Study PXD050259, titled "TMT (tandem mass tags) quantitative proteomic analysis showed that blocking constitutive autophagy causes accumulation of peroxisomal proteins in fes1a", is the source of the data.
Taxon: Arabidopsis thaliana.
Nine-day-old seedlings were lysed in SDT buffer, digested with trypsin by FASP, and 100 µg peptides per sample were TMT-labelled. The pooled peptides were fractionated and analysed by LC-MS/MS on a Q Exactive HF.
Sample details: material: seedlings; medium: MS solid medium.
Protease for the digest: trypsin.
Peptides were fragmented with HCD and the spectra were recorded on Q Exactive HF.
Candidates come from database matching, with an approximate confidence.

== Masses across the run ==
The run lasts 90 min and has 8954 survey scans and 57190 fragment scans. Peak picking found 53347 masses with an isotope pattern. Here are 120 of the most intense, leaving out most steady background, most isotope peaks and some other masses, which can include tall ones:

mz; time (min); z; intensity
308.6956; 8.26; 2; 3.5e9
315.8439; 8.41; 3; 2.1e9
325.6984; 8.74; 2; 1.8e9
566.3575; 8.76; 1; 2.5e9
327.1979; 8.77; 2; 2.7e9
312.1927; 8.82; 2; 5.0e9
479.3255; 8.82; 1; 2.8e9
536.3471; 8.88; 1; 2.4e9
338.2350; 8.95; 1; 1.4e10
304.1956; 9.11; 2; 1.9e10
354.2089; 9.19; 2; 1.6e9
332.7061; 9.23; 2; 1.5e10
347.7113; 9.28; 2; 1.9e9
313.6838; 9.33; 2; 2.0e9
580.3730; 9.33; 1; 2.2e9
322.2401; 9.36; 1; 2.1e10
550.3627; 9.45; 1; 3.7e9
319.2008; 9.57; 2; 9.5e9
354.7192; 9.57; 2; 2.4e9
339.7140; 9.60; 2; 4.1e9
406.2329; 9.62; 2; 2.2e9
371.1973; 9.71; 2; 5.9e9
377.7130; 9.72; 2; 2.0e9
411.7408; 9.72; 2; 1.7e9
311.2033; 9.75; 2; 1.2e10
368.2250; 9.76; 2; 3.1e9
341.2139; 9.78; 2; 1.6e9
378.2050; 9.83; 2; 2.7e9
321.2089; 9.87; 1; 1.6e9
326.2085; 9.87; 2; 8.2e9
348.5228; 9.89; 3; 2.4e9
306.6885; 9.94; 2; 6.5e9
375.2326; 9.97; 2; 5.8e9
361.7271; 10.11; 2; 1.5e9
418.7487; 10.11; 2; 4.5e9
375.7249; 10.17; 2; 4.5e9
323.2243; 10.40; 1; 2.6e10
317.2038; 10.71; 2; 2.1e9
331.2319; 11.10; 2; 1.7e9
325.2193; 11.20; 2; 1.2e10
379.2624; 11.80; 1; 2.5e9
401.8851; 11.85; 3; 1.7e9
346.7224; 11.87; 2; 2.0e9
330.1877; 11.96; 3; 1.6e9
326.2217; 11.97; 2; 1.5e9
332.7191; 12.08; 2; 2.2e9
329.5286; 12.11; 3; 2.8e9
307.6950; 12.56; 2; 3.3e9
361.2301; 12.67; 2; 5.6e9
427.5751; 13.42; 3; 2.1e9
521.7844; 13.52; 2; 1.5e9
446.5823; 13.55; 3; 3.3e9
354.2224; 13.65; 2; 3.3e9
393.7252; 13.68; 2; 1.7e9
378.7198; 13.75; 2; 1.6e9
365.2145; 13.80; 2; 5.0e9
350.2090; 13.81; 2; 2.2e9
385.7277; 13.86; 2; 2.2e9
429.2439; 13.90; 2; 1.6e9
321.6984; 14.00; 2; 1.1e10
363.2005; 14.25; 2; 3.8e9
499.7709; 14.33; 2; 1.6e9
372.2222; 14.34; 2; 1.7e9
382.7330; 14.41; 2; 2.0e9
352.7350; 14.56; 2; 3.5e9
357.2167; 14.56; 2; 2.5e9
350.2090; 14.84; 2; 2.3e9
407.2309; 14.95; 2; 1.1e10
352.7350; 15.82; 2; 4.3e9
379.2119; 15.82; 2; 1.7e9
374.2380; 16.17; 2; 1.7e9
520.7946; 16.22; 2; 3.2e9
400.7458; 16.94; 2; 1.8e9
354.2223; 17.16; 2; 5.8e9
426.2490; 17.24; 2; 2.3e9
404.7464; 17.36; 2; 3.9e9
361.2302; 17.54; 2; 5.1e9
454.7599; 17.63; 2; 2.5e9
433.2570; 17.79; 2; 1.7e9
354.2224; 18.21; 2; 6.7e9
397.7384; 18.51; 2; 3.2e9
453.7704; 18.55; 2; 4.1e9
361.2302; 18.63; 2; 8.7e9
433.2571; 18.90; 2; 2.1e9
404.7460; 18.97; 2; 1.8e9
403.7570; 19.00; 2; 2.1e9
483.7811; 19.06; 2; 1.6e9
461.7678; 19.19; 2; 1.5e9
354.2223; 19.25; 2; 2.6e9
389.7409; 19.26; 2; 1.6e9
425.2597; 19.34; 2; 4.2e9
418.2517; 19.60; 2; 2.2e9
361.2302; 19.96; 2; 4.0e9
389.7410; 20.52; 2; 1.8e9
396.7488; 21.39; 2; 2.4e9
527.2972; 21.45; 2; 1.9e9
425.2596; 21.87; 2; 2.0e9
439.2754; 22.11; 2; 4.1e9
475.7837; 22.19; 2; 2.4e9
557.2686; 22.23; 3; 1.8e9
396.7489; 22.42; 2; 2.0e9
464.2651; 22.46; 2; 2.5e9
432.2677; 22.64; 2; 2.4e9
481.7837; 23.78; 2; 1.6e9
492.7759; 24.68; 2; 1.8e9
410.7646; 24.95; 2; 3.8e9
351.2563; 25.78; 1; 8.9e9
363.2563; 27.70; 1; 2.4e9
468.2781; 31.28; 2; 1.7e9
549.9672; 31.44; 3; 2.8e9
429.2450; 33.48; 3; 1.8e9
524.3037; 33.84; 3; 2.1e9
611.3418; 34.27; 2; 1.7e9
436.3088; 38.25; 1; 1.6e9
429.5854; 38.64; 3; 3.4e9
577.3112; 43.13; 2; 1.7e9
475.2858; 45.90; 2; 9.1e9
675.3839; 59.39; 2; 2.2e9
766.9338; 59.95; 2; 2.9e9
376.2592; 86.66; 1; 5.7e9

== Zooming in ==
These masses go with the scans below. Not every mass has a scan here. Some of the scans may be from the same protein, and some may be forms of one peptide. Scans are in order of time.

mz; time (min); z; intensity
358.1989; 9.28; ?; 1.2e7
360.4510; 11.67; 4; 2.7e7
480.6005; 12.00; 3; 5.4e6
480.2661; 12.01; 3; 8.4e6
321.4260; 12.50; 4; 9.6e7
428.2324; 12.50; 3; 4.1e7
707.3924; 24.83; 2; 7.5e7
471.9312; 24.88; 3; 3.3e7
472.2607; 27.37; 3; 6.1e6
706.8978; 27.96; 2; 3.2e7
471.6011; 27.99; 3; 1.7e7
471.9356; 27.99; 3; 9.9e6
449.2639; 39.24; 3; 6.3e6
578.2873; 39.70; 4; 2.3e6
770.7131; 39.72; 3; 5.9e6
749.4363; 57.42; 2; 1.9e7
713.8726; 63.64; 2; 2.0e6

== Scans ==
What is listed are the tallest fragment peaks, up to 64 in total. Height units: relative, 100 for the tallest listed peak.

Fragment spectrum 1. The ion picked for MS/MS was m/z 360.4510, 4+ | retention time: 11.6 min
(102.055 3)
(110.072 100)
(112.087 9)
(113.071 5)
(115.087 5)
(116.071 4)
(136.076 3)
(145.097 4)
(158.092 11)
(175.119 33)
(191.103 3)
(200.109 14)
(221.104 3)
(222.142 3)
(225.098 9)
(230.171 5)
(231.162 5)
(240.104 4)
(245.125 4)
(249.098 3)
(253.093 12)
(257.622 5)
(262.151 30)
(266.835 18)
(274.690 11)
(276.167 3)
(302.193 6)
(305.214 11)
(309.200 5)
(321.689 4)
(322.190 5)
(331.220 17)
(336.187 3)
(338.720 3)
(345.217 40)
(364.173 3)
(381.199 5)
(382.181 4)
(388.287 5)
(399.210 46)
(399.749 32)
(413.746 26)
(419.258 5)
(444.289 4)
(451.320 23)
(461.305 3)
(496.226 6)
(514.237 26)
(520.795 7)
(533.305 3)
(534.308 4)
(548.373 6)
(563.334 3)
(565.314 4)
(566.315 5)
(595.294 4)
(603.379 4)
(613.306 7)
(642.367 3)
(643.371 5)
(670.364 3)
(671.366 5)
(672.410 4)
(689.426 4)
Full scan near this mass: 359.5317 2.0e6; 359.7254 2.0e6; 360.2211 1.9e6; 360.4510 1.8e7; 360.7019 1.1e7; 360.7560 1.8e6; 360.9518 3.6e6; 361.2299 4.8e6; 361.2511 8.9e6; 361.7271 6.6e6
Potential peptides:
1. (tmtpro)-RVEHVDHSR	confident, 99%
Fragment annotation: 102.055 (imm. E) | 110.072 (imm. H) | 112.087 (imm. R-NH3) | 158.092 (y1-NH3) | 175.119 (y1) | 191.103 (y3-H2O++) | 200.109 (y3++) | 225.098 (int HS) | 231.162 (b1++) | 245.125 (y2-NH3) | 253.093 (int DH) | 257.622 (y4++) | 262.151 (y2) | 276.167 (b4+++) | 305.214 (tag ion) | 345.217 (b3++) | 381.199 (y3-H2O) | 382.181 (y3-NH3) | 399.210 (y3) | 413.746 (b4++) | 496.226 (y4-H2O) | 514.237 (y4) | 520.795 (b6++) | 595.294 (y5-H2O) | 613.306 (y5) | 689.426 (b3)

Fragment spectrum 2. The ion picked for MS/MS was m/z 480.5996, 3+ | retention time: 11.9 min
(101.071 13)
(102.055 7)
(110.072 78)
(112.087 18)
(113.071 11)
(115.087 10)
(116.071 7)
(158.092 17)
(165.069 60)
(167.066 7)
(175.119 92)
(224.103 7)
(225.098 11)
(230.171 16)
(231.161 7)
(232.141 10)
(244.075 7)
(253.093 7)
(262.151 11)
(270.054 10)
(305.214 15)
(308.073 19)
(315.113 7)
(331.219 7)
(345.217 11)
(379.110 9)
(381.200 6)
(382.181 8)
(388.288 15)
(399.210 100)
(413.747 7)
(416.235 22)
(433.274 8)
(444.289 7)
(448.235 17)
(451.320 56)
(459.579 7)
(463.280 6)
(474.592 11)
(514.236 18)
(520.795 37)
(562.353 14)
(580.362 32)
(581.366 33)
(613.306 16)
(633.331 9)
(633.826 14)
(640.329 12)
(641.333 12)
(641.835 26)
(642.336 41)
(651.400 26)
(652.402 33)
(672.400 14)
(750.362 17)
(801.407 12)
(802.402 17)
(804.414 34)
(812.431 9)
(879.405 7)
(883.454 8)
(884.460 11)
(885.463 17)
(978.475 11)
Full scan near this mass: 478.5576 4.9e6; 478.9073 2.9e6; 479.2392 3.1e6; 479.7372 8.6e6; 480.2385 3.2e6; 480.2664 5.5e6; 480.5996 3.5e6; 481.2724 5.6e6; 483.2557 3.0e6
Potential peptides:
1. (tmtpro)-RVEHVDHSR picked at isotope +1	confident, 99%
Fragment annotation: 102.055 (imm. E) | 110.072 (imm. H) | 112.087 (imm. R-NH3) | 158.092 (y1-NH3) | 175.119 (y1) | 231.161 (b1++) | 262.151 (y2) | 305.214 (tag ion) | 345.217 (b3++) | 381.200 (y3-H2O) | 382.181 (y3-NH3) | 399.210 (y3) | 413.747 (b4++) | 463.280 (b5++) | 474.592 (precursor-NH3+++) | 514.236 (y4) | 520.795 (b6++) | 613.306 (y5) | 672.400 (b3-NH3) | 750.362 (y6) | 879.405 (y7) | 978.475 (y8)

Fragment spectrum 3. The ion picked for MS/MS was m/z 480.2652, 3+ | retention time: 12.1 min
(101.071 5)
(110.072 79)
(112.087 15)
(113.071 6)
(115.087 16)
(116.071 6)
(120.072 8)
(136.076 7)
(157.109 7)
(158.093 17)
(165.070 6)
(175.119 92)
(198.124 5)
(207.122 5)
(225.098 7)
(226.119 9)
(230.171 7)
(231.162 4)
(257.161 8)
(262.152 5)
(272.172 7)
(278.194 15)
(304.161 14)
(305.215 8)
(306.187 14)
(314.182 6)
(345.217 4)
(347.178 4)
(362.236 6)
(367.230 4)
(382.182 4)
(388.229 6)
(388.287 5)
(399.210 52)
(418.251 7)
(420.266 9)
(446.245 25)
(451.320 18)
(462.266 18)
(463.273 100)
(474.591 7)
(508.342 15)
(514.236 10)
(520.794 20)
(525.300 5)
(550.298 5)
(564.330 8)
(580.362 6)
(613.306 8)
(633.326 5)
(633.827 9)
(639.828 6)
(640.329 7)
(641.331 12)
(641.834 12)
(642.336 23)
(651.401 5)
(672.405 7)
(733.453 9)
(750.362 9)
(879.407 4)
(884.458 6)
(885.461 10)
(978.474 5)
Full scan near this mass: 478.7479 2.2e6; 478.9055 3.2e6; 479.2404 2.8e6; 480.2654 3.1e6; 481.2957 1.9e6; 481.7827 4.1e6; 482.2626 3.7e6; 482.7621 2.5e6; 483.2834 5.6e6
Same neutral mass as scan 1, at another charge and at about the same time. The peaks in common include scan 1's b1++, b3++, b6++, y1, y2, y3, y4 and y5.
Potential peptides:
1. (tmtpro)-RVEHVDHSR	confident, 99%
Fragment annotation: 110.072 (imm. H) | 112.087 (imm. R-NH3) | 157.109 (y1-H2O) | 158.093 (y1-NH3) | 175.119 (y1) | 225.098 (int HS) | 231.162 (b1++) | 262.152 (y2) | 305.215 (tag ion) | 345.217 (b3++) | 382.182 (y3-NH3) | 399.210 (y3) | 474.591 (precursor-NH3+++) | 514.236 (y4) | 520.794 (b6++) | 613.306 (y5) | 672.405 (b3-NH3) | 750.362 (y6) | 879.407 (y7) | 978.474 (y8)

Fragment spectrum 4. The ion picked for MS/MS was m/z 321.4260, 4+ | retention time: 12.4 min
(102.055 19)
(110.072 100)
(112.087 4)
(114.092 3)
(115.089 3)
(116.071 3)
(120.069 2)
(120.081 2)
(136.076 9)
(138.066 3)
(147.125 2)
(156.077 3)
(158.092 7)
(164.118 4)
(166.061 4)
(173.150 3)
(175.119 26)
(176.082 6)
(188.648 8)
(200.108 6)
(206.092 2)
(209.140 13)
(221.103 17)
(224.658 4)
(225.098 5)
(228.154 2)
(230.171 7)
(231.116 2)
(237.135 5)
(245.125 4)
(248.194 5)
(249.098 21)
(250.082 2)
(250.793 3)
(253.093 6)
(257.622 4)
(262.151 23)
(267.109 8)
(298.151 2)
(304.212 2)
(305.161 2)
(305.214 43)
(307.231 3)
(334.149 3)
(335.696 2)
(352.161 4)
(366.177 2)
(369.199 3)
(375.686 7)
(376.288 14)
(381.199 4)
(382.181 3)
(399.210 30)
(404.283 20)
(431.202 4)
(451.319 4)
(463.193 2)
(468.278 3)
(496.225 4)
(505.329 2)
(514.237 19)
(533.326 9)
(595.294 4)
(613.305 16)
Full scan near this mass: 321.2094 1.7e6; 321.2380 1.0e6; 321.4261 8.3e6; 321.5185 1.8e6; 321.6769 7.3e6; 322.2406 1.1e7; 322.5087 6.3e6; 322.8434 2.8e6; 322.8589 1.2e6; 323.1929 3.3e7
Relative to scan 3, this peptide measures about 156.10 Da lighter. The peaks in common include scan 3's y1, y2, y3, y4 and y5.
Potential peptides:
1. (tmtpro)-VEHVDHSR	confident, 99%
Fragment annotation: 102.055 (imm. E) | 110.072 (imm. H) | 112.087 (imm. R-NH3) | 158.092 (y1-NH3) | 175.119 (y1) | 200.108 (y3++) | 209.140 (int HV-CO) | 225.098 (int HS) | 237.135 (int HV) | 245.125 (y2-NH3) | 249.098 (int EH-H2O) | 250.793 (y6+++) | 253.093 (int DH) | 257.622 (y4++) | 262.151 (y2) | 267.109 (int EH) | 298.151 (y5-H2O++) | 305.214 (tag ion) | 335.696 (b3++) | 352.161 (int HVD) | 366.177 (int EHV) | 375.686 (y6++) | 376.288 (a1) | 381.199 (y3-H2O) | 382.181 (y3-NH3) | 399.210 (y3) | 404.283 (b1) | 431.202 (y7-H2O++) | 496.225 (y4-H2O) | 505.329 (a2) | 514.237 (y4) | 533.326 (b2) | 595.294 (y5-H2O) | 613.305 (y5)

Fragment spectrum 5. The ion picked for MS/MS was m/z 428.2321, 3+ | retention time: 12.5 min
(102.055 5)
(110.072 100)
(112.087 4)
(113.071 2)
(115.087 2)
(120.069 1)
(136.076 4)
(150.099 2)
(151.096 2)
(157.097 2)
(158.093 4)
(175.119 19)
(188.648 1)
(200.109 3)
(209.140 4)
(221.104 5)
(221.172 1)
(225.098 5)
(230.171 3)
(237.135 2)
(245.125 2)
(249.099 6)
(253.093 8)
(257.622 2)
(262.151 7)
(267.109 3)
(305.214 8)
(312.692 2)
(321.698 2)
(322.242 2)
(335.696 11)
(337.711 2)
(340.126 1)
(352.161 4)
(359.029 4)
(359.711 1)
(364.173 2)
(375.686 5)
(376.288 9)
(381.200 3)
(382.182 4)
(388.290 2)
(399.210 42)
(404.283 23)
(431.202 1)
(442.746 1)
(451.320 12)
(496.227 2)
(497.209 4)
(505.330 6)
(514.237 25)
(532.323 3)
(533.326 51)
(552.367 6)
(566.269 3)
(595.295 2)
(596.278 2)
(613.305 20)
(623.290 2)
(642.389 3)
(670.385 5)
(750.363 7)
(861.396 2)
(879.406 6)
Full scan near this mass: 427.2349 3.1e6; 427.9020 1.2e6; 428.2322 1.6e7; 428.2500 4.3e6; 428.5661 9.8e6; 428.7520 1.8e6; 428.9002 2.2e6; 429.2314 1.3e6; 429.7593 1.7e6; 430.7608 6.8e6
Same neutral mass as scan 4, in a different charge state and at about the same time. Shared peaks include scan 4's y1, y2, y3, y3++, y4, y4++, y5 and y6++.
Potential peptides:
1. (tmtpro)-VEHVDHSR	confident, 99%
Fragment annotation: 102.055 (imm. E) | 110.072 (imm. H) | 112.087 (imm. R-NH3) | 158.093 (y1-NH3) | 175.119 (y1) | 200.109 (y3++) | 209.140 (int HV-CO) | 225.098 (int HS) | 237.135 (int HV) | 245.125 (y2-NH3) | 249.099 (int EH-H2O) | 253.093 (int DH) | 257.622 (y4++) | 262.151 (y2) | 267.109 (int EH) | 305.214 (tag ion) | 335.696 (b3++) | 340.126 (int DHS) | 352.161 (int HVD) | 375.686 (y6++) | 376.288 (a1) | 381.200 (y3-H2O) | 382.182 (y3-NH3) | 399.210 (y3) | 404.283 (b1) | 431.202 (y7-H2O++) | 442.746 (b5++) | 496.227 (y4-H2O) | 497.209 (y4-NH3) | 505.330 (a2) | 514.237 (y4) | 533.326 (b2) | 595.295 (y5-H2O) | 596.278 (y5-NH3) | 613.305 (y5) | 642.389 (a3) | 670.385 (b3) | 750.363 (y6) | 861.396 (y7-H2O) | 879.406 (y7)

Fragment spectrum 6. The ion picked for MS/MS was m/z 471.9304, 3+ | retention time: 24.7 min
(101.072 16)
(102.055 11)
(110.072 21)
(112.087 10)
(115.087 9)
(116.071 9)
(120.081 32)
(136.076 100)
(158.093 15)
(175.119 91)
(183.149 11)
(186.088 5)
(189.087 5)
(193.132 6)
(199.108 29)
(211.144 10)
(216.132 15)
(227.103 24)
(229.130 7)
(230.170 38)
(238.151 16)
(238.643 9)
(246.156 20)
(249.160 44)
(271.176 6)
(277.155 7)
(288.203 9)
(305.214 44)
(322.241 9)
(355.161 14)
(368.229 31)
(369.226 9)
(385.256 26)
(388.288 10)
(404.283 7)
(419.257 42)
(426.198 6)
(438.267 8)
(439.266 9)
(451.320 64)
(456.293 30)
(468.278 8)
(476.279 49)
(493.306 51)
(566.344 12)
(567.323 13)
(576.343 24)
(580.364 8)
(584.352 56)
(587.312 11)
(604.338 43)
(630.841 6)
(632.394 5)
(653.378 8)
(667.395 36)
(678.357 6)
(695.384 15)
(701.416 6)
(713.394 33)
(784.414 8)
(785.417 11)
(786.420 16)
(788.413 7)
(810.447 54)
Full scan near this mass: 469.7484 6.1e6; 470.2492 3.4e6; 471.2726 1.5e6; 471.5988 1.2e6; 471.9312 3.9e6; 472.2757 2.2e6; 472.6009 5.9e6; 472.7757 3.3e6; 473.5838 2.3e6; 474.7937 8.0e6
Potential peptides:
1. (tmtpro)-NGQPEQAPLR	confident, 99%
Fragment annotation: 101.072 (imm. Q) | 102.055 (imm. E) | 112.087 (imm. R-NH3) | 158.093 (y1-NH3) | 175.119 (y1) | 183.149 (int PL-CO) | 186.088 (int GQ) | 193.132 (y3++) | 199.108 (int PE-CO) | 211.144 (int PL) | 227.103 (int PE) | 271.176 (y2-NH3) | 288.203 (y2) | 305.214 (tag ion) | 355.161 (int QPE) | 368.229 (y3-NH3) | 385.256 (y3) | 419.257 (b1) | 426.198 (int PEQA) | 439.266 (y4-NH3) | 456.293 (y4) | 476.279 (b2) | 567.323 (y5-NH3) | 576.343 (a3) | 584.352 (y5) | 587.312 (b3-NH3) | 604.338 (b3) | 695.384 (y6-H2O) | 713.394 (y6) | 810.447 (y7)

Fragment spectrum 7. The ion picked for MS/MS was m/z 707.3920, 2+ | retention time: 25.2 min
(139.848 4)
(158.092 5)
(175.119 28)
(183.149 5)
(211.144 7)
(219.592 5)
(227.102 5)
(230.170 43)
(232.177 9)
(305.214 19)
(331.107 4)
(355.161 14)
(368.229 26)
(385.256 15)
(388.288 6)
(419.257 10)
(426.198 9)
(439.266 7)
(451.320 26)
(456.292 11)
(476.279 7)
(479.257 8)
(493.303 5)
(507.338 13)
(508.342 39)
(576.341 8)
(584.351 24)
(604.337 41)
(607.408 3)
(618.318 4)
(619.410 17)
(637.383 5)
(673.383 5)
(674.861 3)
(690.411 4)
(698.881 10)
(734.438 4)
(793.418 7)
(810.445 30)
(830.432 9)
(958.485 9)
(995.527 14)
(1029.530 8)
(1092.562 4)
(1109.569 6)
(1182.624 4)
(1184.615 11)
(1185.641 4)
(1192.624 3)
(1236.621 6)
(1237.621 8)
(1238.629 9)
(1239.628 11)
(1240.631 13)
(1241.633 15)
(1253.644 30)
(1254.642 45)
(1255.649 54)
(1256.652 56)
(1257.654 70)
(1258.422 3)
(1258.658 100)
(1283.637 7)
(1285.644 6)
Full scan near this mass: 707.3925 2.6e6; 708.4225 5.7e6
The same neutral mass as scan 6, in a different charge state and at about the same time. Recurring here: scan 6's b1, b2, b3, y1, y3, y4, y5 and y7.
Potential peptides:
1. (tmtpro)-NGQPEQAPLR	confident, 99%
Fragment annotation: 158.092 (y1-NH3) | 175.119 (y1) | 305.214 (tag ion) | 355.161 (int QPE) | 368.229 (y3-NH3) | 385.256 (y3) | 419.257 (b1) | 426.198 (int PEQA) | 439.266 (y4-NH3) | 456.292 (y4) | 476.279 (b2) | 576.341 (a3) | 584.351 (y5) | 604.337 (b3) | 698.881 (precursor-NH3++) | 793.418 (y7-NH3) | 810.445 (y7) | 830.432 (b5) | 958.485 (b6) | 995.527 (y9) | 1029.530 (b7)

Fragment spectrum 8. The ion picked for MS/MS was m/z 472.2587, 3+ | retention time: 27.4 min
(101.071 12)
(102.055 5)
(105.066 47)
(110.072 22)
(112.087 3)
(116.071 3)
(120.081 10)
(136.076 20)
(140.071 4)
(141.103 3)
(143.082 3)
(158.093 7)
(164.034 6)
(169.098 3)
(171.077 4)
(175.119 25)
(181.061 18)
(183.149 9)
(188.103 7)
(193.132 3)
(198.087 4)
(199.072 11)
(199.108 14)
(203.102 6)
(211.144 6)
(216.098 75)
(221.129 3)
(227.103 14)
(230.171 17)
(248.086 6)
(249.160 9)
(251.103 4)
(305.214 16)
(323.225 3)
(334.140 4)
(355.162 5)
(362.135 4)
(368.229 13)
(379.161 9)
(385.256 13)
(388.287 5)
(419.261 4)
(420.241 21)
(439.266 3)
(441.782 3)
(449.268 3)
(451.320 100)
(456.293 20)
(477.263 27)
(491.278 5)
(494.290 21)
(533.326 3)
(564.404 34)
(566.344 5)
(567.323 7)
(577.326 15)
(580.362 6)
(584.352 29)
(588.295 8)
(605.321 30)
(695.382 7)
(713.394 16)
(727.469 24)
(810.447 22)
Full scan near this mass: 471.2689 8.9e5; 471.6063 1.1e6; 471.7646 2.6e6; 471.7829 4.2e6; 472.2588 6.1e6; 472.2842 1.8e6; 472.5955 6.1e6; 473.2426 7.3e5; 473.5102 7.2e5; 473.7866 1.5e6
Compared with scan 7, this peptide measures about 0.98 Da heavier. Recurring here: scan 7's y1, y3, y4, y5 and y7. Moved by the same mass: scan 7's b1 to 420.241, b2 to 477.263, b3 to 605.321.
Potential peptides:
1. (tmtpro)-N(deam)GQPEQAPLR	confident, 98%
Fragment annotation: 101.071 (imm. Q) | 102.055 (imm. E) | 112.087 (imm. R-NH3) | 158.093 (y1-NH3) | 175.119 (y1) | 193.132 (y3++) | 305.214 (tag ion) | 355.162 (int QPE) | 368.229 (y3-NH3) | 385.256 (y3) | 420.241 (b1) | 439.266 (y4-NH3) | 449.268 (a2) | 456.293 (y4) | 477.263 (b2) | 567.323 (y5-NH3) | 577.326 (a3) | 584.352 (y5) | 588.295 (b3-NH3) | 605.321 (b3) | 695.382 (y6-H2O) | 713.394 (y6) | 810.447 (y7)

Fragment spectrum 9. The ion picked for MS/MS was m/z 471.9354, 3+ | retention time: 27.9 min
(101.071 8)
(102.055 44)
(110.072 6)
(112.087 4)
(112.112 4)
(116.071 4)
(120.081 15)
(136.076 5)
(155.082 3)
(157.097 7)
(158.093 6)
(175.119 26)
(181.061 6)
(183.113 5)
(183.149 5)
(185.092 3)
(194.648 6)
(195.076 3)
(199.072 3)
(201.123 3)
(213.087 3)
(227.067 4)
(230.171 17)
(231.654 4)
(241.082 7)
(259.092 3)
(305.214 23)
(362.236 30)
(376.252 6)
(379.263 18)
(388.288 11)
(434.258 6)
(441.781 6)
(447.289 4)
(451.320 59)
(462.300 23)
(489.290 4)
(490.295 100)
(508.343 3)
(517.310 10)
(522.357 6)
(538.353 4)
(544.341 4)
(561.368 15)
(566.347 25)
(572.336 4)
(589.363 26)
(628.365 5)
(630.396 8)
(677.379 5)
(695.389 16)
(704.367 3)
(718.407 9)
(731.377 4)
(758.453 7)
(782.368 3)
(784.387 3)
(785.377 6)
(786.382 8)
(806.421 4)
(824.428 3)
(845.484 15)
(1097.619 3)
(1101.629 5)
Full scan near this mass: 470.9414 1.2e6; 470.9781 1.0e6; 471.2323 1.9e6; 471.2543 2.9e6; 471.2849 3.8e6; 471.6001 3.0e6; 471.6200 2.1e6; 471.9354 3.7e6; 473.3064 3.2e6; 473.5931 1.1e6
Potential peptides:
1. (tmtpro)-GQVEEDK(tmtpro) picked at isotope +1	confident, 99%
Fragment annotation: 101.071 (imm. Q) | 102.055 (imm. E) | 241.082 (int EE-H2O) | 259.092 (int EE) | 305.214 (tag ion) | 362.236 (b1) | 451.320 (y1) | 462.300 (a2) | 490.295 (b2) | 561.368 (a3) | 566.347 (y2) | 572.336 (b3-NH3) | 589.363 (b3) | 677.379 (y3-H2O) | 695.389 (y3) | 718.407 (b4) | 806.421 (y4-H2O) | 824.428 (y4)

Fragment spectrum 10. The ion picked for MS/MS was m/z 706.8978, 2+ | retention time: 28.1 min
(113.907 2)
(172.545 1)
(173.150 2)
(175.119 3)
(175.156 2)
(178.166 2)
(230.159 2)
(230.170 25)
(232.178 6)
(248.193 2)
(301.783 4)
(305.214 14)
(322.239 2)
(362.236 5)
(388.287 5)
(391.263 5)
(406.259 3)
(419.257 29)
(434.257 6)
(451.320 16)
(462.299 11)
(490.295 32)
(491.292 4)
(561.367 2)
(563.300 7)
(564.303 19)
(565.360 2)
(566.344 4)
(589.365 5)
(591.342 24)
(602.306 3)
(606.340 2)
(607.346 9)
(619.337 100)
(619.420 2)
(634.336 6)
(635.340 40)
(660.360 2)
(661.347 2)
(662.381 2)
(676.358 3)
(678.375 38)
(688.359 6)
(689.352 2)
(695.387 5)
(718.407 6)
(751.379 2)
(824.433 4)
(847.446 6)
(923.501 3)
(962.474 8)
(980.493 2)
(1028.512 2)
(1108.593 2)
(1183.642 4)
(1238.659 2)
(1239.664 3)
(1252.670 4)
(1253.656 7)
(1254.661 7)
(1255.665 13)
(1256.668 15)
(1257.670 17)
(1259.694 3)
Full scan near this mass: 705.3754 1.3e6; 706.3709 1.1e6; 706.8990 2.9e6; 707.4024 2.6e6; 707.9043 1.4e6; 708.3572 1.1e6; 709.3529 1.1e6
Potential peptides:
1. (tmtpro)-GQVEEDK(tmtpro)	confident, 99%
Fragment annotation: 305.214 (tag ion) | 362.236 (b1) | 451.320 (y1) | 462.299 (a2) | 490.295 (b2) | 561.367 (a3) | 566.344 (y2) | 589.365 (b3) | 695.387 (y3) | 718.407 (b4) | 824.433 (y4) | 847.446 (b5) | 923.501 (y5) | 962.474 (b6)

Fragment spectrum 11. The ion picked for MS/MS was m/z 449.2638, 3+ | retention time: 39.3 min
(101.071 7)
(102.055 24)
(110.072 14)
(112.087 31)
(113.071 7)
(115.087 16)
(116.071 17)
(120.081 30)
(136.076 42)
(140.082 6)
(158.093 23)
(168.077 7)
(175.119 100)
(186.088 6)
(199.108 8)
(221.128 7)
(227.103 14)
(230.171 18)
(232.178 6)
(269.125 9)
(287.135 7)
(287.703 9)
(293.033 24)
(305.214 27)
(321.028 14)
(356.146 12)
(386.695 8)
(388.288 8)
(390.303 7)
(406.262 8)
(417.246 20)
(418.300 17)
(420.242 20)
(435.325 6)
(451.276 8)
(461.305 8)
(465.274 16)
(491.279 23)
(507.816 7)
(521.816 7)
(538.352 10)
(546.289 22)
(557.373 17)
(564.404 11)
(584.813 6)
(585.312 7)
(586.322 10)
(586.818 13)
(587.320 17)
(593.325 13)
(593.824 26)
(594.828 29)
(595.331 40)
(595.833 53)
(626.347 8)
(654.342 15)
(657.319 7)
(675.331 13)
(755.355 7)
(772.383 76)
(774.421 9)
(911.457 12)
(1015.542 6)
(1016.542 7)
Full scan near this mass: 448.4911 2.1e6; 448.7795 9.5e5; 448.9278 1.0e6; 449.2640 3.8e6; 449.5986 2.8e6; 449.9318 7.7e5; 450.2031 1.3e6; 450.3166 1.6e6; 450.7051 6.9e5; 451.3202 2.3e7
Potential peptides:
1. (tmtpro)-LRPEELER	confident, 99%
Fragment annotation: 102.055 (imm. E) | 112.087 (imm. R-NH3) | 158.093 (y1-NH3) | 175.119 (y1) | 287.135 (y2-NH3) | 287.703 (b2++) | 305.214 (tag ion) | 356.146 (int PEE) | 386.695 (y6++) | 390.303 (a1) | 417.246 (y3) | 418.300 (b1) | 465.274 (b5++) | 521.816 (b6++) | 546.289 (y4) | 557.373 (b2-NH3) | 657.319 (y5-H2O) | 675.331 (y5) | 755.355 (y6-NH3) | 772.383 (y6) | 911.457 (y7-NH3)

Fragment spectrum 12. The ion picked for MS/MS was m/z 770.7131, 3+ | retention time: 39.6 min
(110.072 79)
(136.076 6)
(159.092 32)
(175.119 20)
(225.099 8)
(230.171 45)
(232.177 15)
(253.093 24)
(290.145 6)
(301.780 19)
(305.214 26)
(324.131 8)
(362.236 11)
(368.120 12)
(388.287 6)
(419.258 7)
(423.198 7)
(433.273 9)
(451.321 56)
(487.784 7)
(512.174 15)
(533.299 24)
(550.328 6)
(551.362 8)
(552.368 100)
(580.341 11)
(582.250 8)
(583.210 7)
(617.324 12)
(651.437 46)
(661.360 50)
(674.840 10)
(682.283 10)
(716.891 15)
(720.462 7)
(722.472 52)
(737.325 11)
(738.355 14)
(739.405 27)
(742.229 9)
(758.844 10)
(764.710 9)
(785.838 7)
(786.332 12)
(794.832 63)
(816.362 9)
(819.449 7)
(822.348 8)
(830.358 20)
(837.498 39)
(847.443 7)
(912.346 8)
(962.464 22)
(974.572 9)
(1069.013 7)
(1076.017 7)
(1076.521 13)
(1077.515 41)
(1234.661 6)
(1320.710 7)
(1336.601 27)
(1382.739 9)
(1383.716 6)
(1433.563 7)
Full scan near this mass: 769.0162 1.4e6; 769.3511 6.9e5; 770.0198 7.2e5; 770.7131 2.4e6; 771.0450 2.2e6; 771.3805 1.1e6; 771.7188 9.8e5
Potential peptides:
1. (tmtpro)-GGNQWDDGSDHDAVTK(tmtpro)	confident, 99%
Fragment annotation: 110.072 (imm. H) | 159.092 (imm. W) | 225.099 (int DH-CO) | 253.093 (int DH) | 305.214 (tag ion) | 324.131 (int HDA) | 362.236 (b1) | 368.120 (int DHD) | 419.258 (b2) | 423.198 (int HDAV) | 451.321 (y1) | 487.784 (y6++) | 533.299 (b3) | 552.368 (y2) | 617.324 (y9++) | 651.437 (y3) | 661.360 (b4) | 674.840 (y10++) | 722.472 (y4) | 737.325 (b11++) | 764.710 (precursor-H2O+++) | 785.838 (b12-H2O++) | 794.832 (b12++) | 819.449 (a5) | 830.358 (b13++) | 837.498 (y5) | 847.443 (b5) | 962.464 (b6) | 974.572 (y6)

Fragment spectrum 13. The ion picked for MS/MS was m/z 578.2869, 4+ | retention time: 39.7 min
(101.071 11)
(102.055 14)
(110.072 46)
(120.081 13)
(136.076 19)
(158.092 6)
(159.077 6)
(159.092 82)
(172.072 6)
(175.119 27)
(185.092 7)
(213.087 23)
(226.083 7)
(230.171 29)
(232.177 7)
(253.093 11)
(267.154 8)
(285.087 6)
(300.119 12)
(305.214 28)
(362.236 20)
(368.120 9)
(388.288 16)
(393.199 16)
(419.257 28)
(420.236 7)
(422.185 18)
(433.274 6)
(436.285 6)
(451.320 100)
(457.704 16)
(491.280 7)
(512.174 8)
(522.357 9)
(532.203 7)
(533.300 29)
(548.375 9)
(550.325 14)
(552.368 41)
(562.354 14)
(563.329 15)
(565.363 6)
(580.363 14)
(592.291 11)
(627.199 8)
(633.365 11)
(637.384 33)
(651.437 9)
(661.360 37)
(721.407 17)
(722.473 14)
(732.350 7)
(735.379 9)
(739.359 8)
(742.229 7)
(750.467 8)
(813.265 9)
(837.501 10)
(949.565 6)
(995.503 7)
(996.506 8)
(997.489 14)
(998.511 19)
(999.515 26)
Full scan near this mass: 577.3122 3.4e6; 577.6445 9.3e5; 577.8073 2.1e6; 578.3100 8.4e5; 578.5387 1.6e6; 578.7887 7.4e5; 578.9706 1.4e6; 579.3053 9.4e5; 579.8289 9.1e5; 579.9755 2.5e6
Same neutral mass as scan 12, at another charge and at about the same time. The peaks in common include scan 12's b2, b3, b4, y1, y2, y3, y4 and y5.
Potential peptides:
1. (tmtpro)-GGNQWDDGSDHDAVTK(tmtpro)	confident, 99%
Fragment annotation: 101.071 (imm. Q) | 110.072 (imm. H) | 159.092 (imm. W) | 172.072 (int GN) | 253.093 (int DH) | 305.214 (tag ion) | 362.236 (b1) | 368.120 (int DHD) | 419.257 (b2) | 451.320 (y1) | 533.300 (b3) | 552.368 (y2) | 633.365 (a4) | 651.437 (y3) | 661.360 (b4) | 722.473 (y4) | 732.350 (y11++) | 837.501 (y5)

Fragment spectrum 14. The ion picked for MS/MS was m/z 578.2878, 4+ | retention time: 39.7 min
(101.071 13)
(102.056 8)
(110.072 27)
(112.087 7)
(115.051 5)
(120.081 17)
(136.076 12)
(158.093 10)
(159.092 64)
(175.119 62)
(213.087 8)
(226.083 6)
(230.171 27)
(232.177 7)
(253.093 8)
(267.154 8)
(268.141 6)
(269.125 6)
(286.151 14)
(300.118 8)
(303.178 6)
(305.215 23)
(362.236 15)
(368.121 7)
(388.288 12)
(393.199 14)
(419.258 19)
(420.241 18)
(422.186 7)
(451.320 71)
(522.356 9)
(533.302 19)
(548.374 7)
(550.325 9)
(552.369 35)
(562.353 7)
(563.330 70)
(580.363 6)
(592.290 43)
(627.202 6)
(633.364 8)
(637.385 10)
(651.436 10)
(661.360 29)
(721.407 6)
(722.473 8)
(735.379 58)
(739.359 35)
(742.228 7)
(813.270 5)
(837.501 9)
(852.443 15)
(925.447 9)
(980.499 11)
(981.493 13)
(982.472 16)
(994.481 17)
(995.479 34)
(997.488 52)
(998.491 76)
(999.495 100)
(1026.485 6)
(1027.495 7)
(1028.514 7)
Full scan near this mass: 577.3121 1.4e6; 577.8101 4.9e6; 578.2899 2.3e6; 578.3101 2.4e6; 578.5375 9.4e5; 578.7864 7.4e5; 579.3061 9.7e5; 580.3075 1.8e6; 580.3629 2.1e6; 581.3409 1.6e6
Same precursor as scan 13 and at about the same time. Recurring here: that scan's b2, b3, b4, y1, y2, y3, y4 and y5.
Potential peptides:
1. (tmtpro)-GGNQWDDGSDHDAVTK(tmtpro)	confident, 99%
Fragment annotation: 101.071 (imm. Q) | 110.072 (imm. H) | 159.092 (imm. W) | 305.215 (tag ion) | 362.236 (b1) | 368.121 (int DHD) | 419.258 (b2) | 451.320 (y1) | 533.302 (b3) | 552.369 (y2) | 633.364 (a4) | 651.436 (y3) | 661.360 (b4) | 722.473 (y4) | 837.501 (y5)

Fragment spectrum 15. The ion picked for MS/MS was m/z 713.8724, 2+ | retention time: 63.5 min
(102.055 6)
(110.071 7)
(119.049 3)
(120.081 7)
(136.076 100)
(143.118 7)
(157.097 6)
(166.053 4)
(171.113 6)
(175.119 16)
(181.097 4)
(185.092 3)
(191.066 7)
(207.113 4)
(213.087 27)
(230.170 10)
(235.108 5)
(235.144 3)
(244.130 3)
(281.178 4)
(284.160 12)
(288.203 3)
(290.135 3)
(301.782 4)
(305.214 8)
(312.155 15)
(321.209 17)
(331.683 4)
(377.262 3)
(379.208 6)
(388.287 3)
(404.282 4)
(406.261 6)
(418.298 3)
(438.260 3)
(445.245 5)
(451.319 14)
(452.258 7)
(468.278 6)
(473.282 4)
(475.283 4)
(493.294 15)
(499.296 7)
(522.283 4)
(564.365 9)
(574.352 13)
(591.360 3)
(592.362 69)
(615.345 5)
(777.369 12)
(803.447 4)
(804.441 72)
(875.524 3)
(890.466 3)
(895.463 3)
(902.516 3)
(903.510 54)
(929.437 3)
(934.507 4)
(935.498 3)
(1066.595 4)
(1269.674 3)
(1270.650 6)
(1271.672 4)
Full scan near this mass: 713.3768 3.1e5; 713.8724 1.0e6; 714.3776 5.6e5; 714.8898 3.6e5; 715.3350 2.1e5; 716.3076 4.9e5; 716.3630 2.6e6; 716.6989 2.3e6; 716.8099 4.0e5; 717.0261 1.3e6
Potential peptides:
1. (tmtpro)-TSVPDVYAVGD	confident, 99%
Fragment annotation: 136.076 (imm. Y) | 143.118 (int AV-CO) | 157.097 (int VG) | 171.113 (int AV) | 185.092 (int PD-CO) | 191.066 (y2) | 207.113 (int YA-CO) | 213.087 (int PD) | 235.108 (int YA) | 284.160 (int SVP) | 290.135 (y3) | 305.214 (tag ion) | 312.155 (int VPD) | 406.261 (b1) | 475.283 (b2-H2O) | 493.294 (b2) | 564.365 (a3) | 574.352 (b3-H2O) | 592.362 (b3) | 804.441 (b5) | 903.510 (b6)

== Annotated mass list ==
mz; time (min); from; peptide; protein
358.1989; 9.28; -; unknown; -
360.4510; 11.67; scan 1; (tmtpro)-RVEHVDHSR; MDAR1
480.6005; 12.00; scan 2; (tmtpro)-RVEHVDHSR picked at isotope +1; MDAR1
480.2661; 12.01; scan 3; (tmtpro)-RVEHVDHSR; MDAR1
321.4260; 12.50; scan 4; (tmtpro)-VEHVDHSR; MDAR1
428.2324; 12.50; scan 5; (tmtpro)-VEHVDHSR; MDAR1
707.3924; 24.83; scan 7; (tmtpro)-NGQPEQAPLR; PBP1
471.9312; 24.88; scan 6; (tmtpro)-NGQPEQAPLR; PBP1
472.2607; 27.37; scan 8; (tmtpro)-N(deam)GQPEQAPLR; PBP1
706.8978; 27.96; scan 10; (tmtpro)-GQVEEDK(tmtpro); MDAR1
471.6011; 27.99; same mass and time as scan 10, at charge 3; (tmtpro)-GQVEEDK(tmtpro); MDAR1
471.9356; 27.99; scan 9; (tmtpro)-GQVEEDK(tmtpro) picked at isotope +1; MDAR1
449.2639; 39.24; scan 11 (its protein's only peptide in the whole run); (tmtpro)-LRPEELER; DUF7906 domain-containing protein (A0A178UTU7) (rests on one peptide)
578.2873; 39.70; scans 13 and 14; (tmtpro)-GGNQWDDGSDHDAVTK(tmtpro); a variant or close relative of PBP1
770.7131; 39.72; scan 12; (tmtpro)-GGNQWDDGSDHDAVTK(tmtpro); a variant or close relative of PBP1
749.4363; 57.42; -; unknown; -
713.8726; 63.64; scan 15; (tmtpro)-TSVPDVYAVGD; MDAR1

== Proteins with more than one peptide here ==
- Scans 1, 2, 3, 4, 5, 9, 10 and 15: 4 peptides of Monodehydroascorbate reductase 1, peroxisomal (MDAR1, Q9LFA3). These scans cover residues 270-276, 287-297 and 311-319 of its 434 residues.
- Scans 6, 7, 8, 12, 13 and 14: 2 peptides of PYK10-binding protein 1 (PBP1, O04314) or of its close relatives.